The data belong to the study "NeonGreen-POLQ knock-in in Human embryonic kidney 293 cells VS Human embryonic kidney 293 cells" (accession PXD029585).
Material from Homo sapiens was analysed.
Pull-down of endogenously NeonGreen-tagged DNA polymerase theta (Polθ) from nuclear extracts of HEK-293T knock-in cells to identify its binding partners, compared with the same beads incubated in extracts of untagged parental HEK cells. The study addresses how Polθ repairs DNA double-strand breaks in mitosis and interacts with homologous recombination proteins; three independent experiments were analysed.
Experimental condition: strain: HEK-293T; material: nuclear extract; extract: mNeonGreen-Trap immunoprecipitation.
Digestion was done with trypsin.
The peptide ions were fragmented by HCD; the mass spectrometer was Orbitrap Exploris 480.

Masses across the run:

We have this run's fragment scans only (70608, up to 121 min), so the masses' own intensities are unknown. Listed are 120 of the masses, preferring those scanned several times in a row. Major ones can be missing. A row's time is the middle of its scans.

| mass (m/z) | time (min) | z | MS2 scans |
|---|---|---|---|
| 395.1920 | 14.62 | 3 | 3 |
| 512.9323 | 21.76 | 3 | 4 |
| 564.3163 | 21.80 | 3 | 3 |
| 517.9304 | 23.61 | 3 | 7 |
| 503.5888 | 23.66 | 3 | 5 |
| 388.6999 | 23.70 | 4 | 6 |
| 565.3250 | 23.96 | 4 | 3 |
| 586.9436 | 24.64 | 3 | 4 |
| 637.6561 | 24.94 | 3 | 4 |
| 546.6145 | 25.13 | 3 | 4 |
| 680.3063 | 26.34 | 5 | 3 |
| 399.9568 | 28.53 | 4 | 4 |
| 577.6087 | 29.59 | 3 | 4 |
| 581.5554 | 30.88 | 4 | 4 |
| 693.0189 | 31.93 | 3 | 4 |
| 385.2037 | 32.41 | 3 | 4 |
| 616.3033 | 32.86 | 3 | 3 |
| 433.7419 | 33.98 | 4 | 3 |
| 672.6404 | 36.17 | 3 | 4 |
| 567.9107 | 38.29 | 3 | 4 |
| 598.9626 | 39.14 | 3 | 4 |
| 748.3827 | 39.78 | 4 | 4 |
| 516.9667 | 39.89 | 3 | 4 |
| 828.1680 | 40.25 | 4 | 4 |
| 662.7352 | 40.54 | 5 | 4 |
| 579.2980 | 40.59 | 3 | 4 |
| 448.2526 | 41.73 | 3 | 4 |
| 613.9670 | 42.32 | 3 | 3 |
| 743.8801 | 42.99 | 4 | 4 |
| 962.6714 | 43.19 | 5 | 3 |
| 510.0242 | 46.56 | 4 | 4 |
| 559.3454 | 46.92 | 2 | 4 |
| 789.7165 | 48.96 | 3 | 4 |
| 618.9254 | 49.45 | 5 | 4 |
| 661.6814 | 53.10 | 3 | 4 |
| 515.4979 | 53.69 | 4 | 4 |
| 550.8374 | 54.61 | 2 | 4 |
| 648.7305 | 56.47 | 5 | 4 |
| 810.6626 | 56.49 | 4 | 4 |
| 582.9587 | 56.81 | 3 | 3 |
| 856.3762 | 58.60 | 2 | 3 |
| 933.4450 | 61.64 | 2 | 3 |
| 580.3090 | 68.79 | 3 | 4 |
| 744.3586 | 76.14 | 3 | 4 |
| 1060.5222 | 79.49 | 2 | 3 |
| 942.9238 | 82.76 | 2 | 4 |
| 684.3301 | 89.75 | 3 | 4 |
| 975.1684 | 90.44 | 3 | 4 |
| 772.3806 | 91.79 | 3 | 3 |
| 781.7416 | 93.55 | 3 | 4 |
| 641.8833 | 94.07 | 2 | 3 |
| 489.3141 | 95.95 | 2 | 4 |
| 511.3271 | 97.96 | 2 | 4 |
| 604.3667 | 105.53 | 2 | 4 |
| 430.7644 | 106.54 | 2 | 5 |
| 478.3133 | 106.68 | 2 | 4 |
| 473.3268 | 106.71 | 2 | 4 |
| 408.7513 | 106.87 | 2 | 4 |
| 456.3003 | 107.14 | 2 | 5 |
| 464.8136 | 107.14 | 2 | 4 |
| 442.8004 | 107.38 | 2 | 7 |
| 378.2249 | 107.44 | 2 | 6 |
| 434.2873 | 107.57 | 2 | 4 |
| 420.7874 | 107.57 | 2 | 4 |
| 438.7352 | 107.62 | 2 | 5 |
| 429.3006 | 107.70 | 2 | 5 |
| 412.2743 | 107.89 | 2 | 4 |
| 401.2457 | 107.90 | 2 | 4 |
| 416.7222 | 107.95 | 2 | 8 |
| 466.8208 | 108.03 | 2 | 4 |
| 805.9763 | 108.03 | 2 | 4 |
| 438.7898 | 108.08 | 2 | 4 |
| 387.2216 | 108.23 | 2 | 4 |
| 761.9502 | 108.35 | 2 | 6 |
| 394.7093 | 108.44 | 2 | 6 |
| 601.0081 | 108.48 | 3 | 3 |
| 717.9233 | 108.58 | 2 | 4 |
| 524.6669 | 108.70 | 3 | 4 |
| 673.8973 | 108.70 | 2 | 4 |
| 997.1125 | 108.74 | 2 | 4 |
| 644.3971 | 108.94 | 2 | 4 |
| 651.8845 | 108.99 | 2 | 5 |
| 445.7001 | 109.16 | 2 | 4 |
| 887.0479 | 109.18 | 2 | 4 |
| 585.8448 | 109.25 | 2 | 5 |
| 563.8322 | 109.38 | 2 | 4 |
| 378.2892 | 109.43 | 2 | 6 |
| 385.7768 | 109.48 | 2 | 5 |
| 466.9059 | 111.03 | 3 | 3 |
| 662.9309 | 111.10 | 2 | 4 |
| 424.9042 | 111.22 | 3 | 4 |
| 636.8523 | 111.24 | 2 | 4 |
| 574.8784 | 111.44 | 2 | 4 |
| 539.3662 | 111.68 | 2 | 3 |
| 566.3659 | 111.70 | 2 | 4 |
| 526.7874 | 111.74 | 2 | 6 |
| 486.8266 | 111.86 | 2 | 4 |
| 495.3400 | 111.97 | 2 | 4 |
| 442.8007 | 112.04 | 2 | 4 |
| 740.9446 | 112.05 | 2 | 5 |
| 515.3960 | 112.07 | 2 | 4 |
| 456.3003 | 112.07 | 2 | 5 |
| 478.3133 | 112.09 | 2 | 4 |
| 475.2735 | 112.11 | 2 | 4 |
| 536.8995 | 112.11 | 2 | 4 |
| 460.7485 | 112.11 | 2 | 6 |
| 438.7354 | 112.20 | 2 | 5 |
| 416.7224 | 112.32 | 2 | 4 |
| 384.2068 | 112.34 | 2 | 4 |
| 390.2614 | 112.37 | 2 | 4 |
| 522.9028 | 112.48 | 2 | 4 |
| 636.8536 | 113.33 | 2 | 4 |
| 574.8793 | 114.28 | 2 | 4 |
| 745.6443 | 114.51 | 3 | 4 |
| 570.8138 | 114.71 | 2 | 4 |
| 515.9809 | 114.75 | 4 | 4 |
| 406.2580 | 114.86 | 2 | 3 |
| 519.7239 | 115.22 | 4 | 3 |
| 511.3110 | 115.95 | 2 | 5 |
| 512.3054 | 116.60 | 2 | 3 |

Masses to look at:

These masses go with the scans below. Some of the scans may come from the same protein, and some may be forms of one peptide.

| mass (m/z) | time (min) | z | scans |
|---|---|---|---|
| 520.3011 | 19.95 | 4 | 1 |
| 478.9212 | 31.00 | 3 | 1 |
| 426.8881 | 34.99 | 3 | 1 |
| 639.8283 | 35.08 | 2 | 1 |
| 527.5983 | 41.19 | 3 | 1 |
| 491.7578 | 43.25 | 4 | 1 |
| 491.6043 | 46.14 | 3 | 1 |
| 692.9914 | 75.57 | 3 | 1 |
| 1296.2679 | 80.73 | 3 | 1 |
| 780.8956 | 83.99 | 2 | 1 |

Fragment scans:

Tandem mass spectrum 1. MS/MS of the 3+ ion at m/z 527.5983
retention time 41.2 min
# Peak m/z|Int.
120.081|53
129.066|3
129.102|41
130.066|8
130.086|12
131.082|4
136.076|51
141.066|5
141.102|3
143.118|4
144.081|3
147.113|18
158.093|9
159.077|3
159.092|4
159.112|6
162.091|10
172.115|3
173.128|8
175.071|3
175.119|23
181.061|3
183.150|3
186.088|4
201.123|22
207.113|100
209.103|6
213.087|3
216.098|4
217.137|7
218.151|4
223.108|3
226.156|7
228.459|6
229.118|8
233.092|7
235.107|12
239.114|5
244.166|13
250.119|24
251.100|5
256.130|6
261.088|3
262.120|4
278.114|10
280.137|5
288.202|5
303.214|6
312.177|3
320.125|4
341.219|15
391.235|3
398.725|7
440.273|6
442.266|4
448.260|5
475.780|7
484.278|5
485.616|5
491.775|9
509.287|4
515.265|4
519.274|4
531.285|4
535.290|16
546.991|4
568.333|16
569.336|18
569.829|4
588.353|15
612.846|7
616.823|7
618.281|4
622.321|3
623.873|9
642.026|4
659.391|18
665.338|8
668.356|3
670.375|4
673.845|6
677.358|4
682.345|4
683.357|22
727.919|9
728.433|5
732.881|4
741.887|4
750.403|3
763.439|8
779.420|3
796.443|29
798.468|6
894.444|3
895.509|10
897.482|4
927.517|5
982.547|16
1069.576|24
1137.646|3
Candidates: {"SFNYSSVLDQHKR": "almost certain, 99%"}
Source protein: Zinc finger protein 62 homolog (ZFP62, Q8NB50)
Assignments: 207.113 a_2 | 120.081 imm F | 136.076 imm Y | 796.443 y_6 | 250.119 NY-CO internal | 1069.576 y_9 | 175.119 y_1 | 683.357 y_5 | 568.333 y_4 | 535.290 y_9++ | 982.547 y_8 | 235.107 b_2 | 278.114 NY internal | 895.509 y_7 | 491.775 y_8++ | 158.093 y_1-NH3 | 616.823 y_10++ | 398.725 y_6++ | 440.273 y_3 | 303.214 y_2 | 673.845 y_11++ | 448.260 y_7++ | 262.120 FN internal | 175.071 SS internal | 779.420 y_6-NH3
Likely co-fragmented peptide: VEESPLEKVETPPK (3+, m/z 527.95): 147.113 y_1 | 229.118 b_2 | 244.166 y_2 | 341.219 y_3 | 442.266 y_4 | 670.375 y_6 | 798.468 y_7 | 927.517 y_8 | 1137.646 y_10

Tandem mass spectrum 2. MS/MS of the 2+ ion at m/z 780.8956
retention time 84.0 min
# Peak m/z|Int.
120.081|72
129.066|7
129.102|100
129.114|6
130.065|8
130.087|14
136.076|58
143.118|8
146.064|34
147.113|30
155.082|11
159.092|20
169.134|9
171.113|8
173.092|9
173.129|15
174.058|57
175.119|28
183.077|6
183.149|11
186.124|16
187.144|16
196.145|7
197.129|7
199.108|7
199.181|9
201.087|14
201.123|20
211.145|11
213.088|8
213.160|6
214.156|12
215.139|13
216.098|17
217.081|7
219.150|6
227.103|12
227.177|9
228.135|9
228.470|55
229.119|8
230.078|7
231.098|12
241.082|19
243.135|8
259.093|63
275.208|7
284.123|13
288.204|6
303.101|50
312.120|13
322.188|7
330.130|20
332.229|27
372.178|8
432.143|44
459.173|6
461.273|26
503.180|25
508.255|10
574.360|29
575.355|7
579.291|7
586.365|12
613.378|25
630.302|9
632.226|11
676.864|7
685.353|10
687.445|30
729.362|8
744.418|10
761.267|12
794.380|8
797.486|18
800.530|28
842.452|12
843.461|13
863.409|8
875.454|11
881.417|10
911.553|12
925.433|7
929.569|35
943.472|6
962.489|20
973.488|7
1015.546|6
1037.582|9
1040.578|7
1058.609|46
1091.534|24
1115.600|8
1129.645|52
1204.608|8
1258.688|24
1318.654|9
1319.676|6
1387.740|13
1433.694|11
Candidates: {"(ac)-MEEAEELLLEGKK": "almost certain, 99%"}
Source protein: Zinc finger protein 408 (ZNF408, Q9H9D4)
Assignments: 129.102 y_1-H2O | 174.058 b_1 | 1129.645 y_10 | 303.101 b_2 | 1058.609 y_9 | 432.143 b_3 | 929.569 y_8 | 146.064 a_1 | 147.113 y_1 | 687.445 y_6 | 574.360 y_5 | 800.530 y_7 | 332.229 y_3 | 461.273 y_4 | 503.180 b_4 | 1258.688 y_11 | 330.130 EEA internal | 130.087 y_1-NH3 | 312.120 EEA-H2O internal | 1387.740 y_12 | 911.553 y_8-H2O | 761.267 b_6 | 632.226 b_5 | 372.178 EEL internal | 275.208 y_2 | 459.173 EEAE internal
Likely co-fragmented peptide: ALHGEATNSMASDNQPEGMISESLDNLESMMPNKVR (5+, m/z 781.56): 175.119 y_1 | 322.188 b_3 | 508.255 b_5 | 579.291 b_6 | 613.378 y_5 | 744.418 y_6 | 794.380 b_8 | 875.454 y_7 | 881.417 b_9 | 962.489 y_8 | 1091.534 y_9 | 1318.654 y_11 | 1433.694 y_12

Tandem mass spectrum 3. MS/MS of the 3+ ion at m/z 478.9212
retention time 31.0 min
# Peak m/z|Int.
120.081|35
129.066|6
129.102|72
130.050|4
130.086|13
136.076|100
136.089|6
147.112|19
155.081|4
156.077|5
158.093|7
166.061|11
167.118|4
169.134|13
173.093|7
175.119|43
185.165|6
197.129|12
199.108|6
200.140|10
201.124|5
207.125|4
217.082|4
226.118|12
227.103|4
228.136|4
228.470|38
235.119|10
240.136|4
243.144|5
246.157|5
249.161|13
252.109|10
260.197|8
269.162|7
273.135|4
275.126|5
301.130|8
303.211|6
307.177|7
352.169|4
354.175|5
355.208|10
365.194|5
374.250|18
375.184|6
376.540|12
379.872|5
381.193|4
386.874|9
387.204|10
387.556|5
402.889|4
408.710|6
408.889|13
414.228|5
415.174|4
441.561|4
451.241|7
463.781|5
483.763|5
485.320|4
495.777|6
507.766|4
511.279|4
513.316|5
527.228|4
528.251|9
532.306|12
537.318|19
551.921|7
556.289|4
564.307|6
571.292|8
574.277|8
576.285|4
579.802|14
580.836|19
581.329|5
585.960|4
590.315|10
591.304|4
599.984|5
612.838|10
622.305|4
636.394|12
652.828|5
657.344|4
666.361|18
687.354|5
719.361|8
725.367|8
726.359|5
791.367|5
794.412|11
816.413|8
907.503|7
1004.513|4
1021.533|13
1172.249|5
Candidates: {"LYHNLQEYAKR": "almost certain, 99%"}
Source protein: Aspartate beta-hydroxylase domain-containing protein 2 (ASPHD2, Q6ICH7)
Assignments: 136.076 imm Y | 175.119 y_1 | 537.318 y_4 | 374.250 y_3 | 666.361 y_5 | 579.802 y_9++ | 249.161 a_2 | 1021.533 y_8 | 794.412 y_6 | 386.874 y_9+++ | 528.251 b_4 | 571.292 y_9-NH3++ | 158.093 y_1-NH3 | 907.503 y_7 | 269.162 y_4++ | 303.211 y_2 | 365.194 HNL internal | 652.828 y_10-NH3++ | 622.305 b_10-NH3++ | 415.174 YHN internal | 1004.513 y_8-NH3 | 511.279 y_8++

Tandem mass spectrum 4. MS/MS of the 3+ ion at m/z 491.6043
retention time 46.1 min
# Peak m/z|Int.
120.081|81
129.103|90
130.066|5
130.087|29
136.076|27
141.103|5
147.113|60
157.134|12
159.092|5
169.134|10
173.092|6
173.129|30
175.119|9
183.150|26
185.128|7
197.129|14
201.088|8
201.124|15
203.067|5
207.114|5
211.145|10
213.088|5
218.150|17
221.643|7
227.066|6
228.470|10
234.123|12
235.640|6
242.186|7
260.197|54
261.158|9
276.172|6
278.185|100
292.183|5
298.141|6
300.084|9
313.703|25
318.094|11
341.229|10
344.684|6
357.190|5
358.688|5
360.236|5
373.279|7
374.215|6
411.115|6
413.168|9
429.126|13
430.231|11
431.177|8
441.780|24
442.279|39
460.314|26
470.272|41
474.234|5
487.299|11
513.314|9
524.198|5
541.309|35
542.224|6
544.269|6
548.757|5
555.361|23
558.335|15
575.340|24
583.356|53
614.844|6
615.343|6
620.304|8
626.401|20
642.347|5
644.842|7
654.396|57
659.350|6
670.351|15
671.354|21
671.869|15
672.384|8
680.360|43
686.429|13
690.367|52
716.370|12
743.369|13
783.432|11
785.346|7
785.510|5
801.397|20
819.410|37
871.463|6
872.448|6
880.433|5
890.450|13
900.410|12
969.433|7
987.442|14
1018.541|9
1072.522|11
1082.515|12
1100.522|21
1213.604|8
Candidates: {"IARELAEDDSILK": "almost certain, 99%"}
Source protein: ATP synthase F(0) complex subunit e, mitochondrial (ATP5ME, P56385)
Assignments: 129.103 y_1-H2O | 147.113 y_1 | 654.396 b_6 | 260.197 y_2 | 583.356 b_5 | 690.367 y_6 | 680.360 y_12++ | 470.272 b_4 | 442.279 a_4 | 819.410 y_7 | 130.087 y_1-NH3 | 460.314 y_4 | 575.340 y_5 | 555.361 a_5 | 671.354 y_12-H2O++ | 1100.522 b_10 | 626.401 a_6 | 801.397 y_7-H2O | 890.450 y_8 | 157.134 a_2 | 1082.515 b_10-H2O | 1072.522 a_10 | 318.094 DDS internal | 783.432 b_7 | 341.229 b_3 | 300.084 DDS-H2O internal | 1213.604 b_11 | 431.177 DDSI internal | 644.842 y_11++ | 373.279 y_3 | 185.128 b_2 | 242.186 y_2-H2O | 235.640 b_4++ | 357.190 ARE internal | 292.183 b_5++
Likely co-fragmented peptide: FSKEQLPIFKAQNPDAK (4+, m/z 491.02): 218.150 y_2 | 430.231 y_4 | 544.269 y_5 | 620.304 b_5 | 743.369 y_7 | 871.463 y_8

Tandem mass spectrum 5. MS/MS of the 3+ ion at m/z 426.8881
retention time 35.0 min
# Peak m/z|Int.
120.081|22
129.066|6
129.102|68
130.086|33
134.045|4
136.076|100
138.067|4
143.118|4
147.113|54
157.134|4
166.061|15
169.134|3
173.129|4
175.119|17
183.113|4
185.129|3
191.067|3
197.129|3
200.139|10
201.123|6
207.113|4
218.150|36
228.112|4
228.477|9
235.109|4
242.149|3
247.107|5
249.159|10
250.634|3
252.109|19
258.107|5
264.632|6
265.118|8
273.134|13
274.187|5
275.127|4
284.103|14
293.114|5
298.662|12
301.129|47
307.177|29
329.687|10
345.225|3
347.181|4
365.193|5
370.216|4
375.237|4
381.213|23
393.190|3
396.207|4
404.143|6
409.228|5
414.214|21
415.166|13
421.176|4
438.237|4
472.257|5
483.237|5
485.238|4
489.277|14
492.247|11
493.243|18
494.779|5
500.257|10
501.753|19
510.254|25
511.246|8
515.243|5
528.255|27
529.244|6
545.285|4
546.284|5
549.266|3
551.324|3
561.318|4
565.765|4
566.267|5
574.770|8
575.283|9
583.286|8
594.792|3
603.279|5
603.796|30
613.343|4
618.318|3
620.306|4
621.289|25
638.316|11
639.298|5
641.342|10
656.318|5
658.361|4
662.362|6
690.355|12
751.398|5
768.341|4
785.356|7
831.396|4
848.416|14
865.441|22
Compared with scan 3, this peptide measures about 156.10 Da lighter. Recurring here: scan 3's b_4. Moved by the same mass: scan 3's y_2 to 147.113 (y_1 here), y_3 to 218.150 (y_2 here), y_4 to 381.213 (y_3 here), y_5 to 510.254 (y_4 here), y_6 to 638.316 (y_5 here).
Candidates: {"LYHNLQEYAK": "almost certain, 99%"}
Source protein: Aspartate beta-hydroxylase domain-containing protein 2 (ASPHD2, Q6ICH7)
Assignments: 136.076 imm Y | 129.102 y_1-H2O | 147.113 y_1 | 301.129 YH internal | 218.150 y_2 | 130.086 y_1-NH3 | 528.255 b_4 | 510.254 y_4 | 621.289 y_5-NH3 | 381.213 y_3 | 865.441 y_7 | 414.214 b_3 | 252.109 HN internal | 501.753 y_8++ | 493.243 y_8-NH3++ | 848.416 y_7-NH3 | 273.134 YH-CO internal | 492.247 y_4-H2O | 638.316 y_5 | 249.159 a_2 | 200.139 y_2-H2O | 641.342 b_5 | 574.770 y_9-NH3++ | 583.286 y_9++ | 265.118 EY-CO internal | 264.632 b_4++ | 201.123 y_2-NH3 | 365.193 HNL internal | 258.107 QE internal | 751.398 y_6 | 293.114 EY internal | 620.306 y_5-H2O | 207.113 YA-CO internal | 396.207 b_3-H2O | 485.238 NLQE internal | 613.343 a_5 | 235.109 YA internal | 242.149 LQ internal

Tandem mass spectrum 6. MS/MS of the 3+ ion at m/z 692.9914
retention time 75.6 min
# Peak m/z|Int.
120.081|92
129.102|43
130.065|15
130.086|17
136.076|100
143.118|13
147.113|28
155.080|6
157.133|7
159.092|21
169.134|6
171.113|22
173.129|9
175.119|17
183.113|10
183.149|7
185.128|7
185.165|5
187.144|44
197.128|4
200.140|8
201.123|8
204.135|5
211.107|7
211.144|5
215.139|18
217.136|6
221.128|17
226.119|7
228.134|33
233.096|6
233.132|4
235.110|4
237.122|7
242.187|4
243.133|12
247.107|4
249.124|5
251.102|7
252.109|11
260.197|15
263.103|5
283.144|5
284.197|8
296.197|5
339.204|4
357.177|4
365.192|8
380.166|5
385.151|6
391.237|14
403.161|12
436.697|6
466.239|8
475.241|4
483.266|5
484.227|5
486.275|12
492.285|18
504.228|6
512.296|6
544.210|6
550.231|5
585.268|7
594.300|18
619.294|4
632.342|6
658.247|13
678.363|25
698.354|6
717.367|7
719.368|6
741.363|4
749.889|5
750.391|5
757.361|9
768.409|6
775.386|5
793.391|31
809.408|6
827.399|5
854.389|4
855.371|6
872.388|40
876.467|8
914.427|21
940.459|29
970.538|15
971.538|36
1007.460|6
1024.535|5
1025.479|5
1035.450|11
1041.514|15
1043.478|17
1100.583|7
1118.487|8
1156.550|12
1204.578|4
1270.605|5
Candidates: unassigned

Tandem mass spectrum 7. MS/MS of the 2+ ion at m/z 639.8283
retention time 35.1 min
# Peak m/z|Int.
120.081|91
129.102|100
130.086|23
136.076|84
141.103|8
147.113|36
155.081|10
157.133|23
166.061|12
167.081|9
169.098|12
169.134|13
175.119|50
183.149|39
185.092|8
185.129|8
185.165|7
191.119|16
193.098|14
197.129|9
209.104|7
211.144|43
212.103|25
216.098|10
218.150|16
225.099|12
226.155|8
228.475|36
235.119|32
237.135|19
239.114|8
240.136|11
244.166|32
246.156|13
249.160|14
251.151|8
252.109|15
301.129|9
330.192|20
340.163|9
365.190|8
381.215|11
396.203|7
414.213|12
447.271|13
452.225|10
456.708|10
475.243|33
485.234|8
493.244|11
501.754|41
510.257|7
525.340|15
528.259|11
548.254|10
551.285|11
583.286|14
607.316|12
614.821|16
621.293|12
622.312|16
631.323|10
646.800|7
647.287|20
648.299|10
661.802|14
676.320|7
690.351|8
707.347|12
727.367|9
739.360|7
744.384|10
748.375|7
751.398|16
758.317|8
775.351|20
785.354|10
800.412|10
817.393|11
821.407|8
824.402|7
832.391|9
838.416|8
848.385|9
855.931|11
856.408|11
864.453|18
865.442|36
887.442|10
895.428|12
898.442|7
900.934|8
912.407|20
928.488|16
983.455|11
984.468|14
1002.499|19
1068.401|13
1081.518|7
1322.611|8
Same neutral mass as scan 5, at another charge and at about the same time. Shared peaks include scan 5's y_1, y_2, y_3, y_4, y_6, y_7, y_8++ and y_9++.
Candidates: {"LYHNLQEYAK": "almost certain, 99%"}
Source protein: Aspartate beta-hydroxylase domain-containing protein 2 (ASPHD2, Q6ICH7)
Assignments: 129.102 y_1-H2O | 136.076 imm Y | 501.754 y_8++ | 147.113 y_1 | 865.442 y_7 | 130.086 y_1-NH3 | 1002.499 y_8 | 218.150 y_2 | 751.398 y_6 | 249.160 a_2 | 583.286 y_9++ | 621.293 y_5-NH3 | 414.213 b_3 | 381.215 y_3 | 493.244 y_8-NH3++ | 528.259 b_4 | 485.234 NLQE internal | 510.257 y_4 | 396.203 b_3-H2O | 898.442 b_7
Likely co-fragmented peptide: HPLVPNQGDHSAHLPRPQQHFLPNQAHQGDHYR (6+, m/z 638.98): 175.119 y_1 | 235.119 b_2 | 447.271 b_4 | 475.243 y_3 | 647.287 y_5 | 775.351 y_6 | 912.407 y_7

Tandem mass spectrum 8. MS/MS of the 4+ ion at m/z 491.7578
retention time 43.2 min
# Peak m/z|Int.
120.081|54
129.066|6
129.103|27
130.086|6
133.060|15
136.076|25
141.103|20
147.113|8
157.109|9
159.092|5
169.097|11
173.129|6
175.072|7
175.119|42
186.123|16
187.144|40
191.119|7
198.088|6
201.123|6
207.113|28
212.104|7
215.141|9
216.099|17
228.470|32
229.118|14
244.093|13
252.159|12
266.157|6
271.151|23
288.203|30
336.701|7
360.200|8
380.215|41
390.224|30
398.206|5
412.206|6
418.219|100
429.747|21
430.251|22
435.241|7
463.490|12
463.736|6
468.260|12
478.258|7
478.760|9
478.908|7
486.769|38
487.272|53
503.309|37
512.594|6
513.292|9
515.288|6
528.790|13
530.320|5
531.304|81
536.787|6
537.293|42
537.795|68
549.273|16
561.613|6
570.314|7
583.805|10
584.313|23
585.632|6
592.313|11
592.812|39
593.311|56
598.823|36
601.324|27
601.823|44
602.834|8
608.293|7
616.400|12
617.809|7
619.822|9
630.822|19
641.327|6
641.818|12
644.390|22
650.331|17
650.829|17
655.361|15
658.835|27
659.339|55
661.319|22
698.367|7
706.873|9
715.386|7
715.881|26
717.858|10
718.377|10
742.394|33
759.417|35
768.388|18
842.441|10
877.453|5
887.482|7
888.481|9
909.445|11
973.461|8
Candidates: {"LPAFTLSHLESHRDGQR": "highly likely, 90%"}
Source protein: BOS complex subunit NCLN (NCLN, Q969V3)
Assignments: 120.081 imm F | 175.119 y_1 | 598.823 b_11++ | 661.319 y_11++ | 768.388 y_6 | 549.273 y_9++ | 463.490 y_16++++ | 717.858 y_12++ | 157.109 y_1-H2O | 360.200 y_3 | 617.809 y_10++ | 478.908 y_12+++ | 512.594 y_13+++ | 412.206 y_10+++ | 463.736 y_16++++ 13C | 561.613 y_14+++ | 877.453 y_15++
Likely co-fragmented peptide: RNFILDQTNVSAAAQRR (4+, m/z 490.77): 271.151 b_2 | 418.219 b_3 | 530.320 y_4 | 531.304 b_4 | 644.390 b_5 | 759.417 b_6

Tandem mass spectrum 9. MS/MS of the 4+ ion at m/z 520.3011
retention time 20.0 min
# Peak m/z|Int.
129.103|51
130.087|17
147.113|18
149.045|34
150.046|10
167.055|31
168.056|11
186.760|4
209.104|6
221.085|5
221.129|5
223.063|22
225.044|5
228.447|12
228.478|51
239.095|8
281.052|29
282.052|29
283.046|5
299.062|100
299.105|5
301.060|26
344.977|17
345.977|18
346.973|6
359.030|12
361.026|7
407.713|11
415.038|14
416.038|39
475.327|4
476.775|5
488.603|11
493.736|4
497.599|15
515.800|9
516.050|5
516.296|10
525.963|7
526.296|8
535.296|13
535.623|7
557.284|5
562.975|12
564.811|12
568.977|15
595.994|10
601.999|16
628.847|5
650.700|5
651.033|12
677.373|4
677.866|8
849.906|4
Candidates: no confident match

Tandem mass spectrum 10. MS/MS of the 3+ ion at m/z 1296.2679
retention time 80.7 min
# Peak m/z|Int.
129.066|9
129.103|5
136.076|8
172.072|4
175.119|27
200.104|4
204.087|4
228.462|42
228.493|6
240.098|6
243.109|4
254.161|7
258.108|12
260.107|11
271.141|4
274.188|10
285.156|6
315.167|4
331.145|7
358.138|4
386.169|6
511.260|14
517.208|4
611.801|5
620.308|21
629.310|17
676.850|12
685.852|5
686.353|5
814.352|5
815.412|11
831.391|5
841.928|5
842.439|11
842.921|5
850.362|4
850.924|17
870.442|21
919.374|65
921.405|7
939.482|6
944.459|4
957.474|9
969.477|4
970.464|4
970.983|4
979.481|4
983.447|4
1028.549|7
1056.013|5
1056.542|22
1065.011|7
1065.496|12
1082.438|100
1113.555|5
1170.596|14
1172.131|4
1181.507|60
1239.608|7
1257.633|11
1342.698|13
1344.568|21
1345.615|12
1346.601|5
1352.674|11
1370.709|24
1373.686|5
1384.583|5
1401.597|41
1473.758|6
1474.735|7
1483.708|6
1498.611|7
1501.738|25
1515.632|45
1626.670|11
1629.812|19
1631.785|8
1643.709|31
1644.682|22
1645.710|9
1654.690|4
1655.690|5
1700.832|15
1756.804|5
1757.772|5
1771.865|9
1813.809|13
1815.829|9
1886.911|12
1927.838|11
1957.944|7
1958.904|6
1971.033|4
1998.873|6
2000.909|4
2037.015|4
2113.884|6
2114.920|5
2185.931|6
Candidates: {"EQPRPYVSVNSLMQAADANGLQNGYVYCQSPECVR": "almost certain, 99%"}
Source protein: Aspartate beta-hydroxylase domain-containing protein 2 (ASPHD2, Q6ICH7)
Assignments: 175.119 y_1 | 1501.738 b_13 | 1370.709 b_12 | 1056.542 b_9 | 620.308 b_11-H2O++ | 870.442 b_7 | 1629.812 b_14 | 850.924 b_15++ | 629.310 b_11++ | 1700.832 b_15 | 511.260 b_4 | 1170.596 b_10 | 676.850 b_12-H2O++ | 1886.911 b_17 | 258.108 b_2 | 815.412 b_14++ | 1257.633 b_11 | 1352.674 b_12-H2O | 274.188 y_2 | 957.474 b_8 | 1771.865 b_16 | 1645.710 y_14 | 1815.829 y_16 | 136.076 imm Y | 1239.608 b_11-H2O | 1957.944 b_18 | 331.145 MQA internal | 921.405 y_8 | 1065.011 b_20++ | 1028.549 a_9 | 1483.708 b_27++ | 386.169 QAAD internal | 240.098 b_2-H2O | 939.482 b_8-H2O | 1473.758 a_13 | 285.156 NGL internal | 1056.013 b_20-H2O++ | 686.353 b_12++ 13C | 814.352 y_14-H2O++ | 685.852 b_12++ | 1346.601 y_11 | 841.928 b_15-H2O++ | 2000.909 y_18 | 970.464 b_18-H2O++ | 271.141 QAA internal | 243.109 ANG internal | 358.138 DANG internal | 315.167 NSL internal | 979.481 b_18++

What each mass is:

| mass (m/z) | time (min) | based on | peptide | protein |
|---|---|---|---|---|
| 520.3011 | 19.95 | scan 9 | not assigned | - |
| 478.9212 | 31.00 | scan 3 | LYHNLQEYAKR | ASPHD2 |
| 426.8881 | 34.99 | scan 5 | LYHNLQEYAK | ASPHD2 |
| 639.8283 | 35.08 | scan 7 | LYHNLQEYAK | ASPHD2 |
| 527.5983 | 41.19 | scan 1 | SFNYSSVLDQHKR | ZFP62 |
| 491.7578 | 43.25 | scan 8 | LPAFTLSHLESHRDGQR | NCLN |
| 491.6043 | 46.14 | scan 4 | IARELAEDDSILK | ATP5ME |
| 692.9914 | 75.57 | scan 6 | not assigned | - |
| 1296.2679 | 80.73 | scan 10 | EQPRPYVSVNSLMQAADANGLQNGYVYCQSPECVR | ASPHD2 |
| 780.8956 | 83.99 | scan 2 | (ac)-MEEAEELLLEGKK | ZNF408 |

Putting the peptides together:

- Scans 3, 5, 7 and 10: 3 peptides of Aspartate beta-hydroxylase domain-containing protein 2 (ASPHD2, Q6ICH7). These scans cover residues 81-115 and 126-136 of its 369 residues.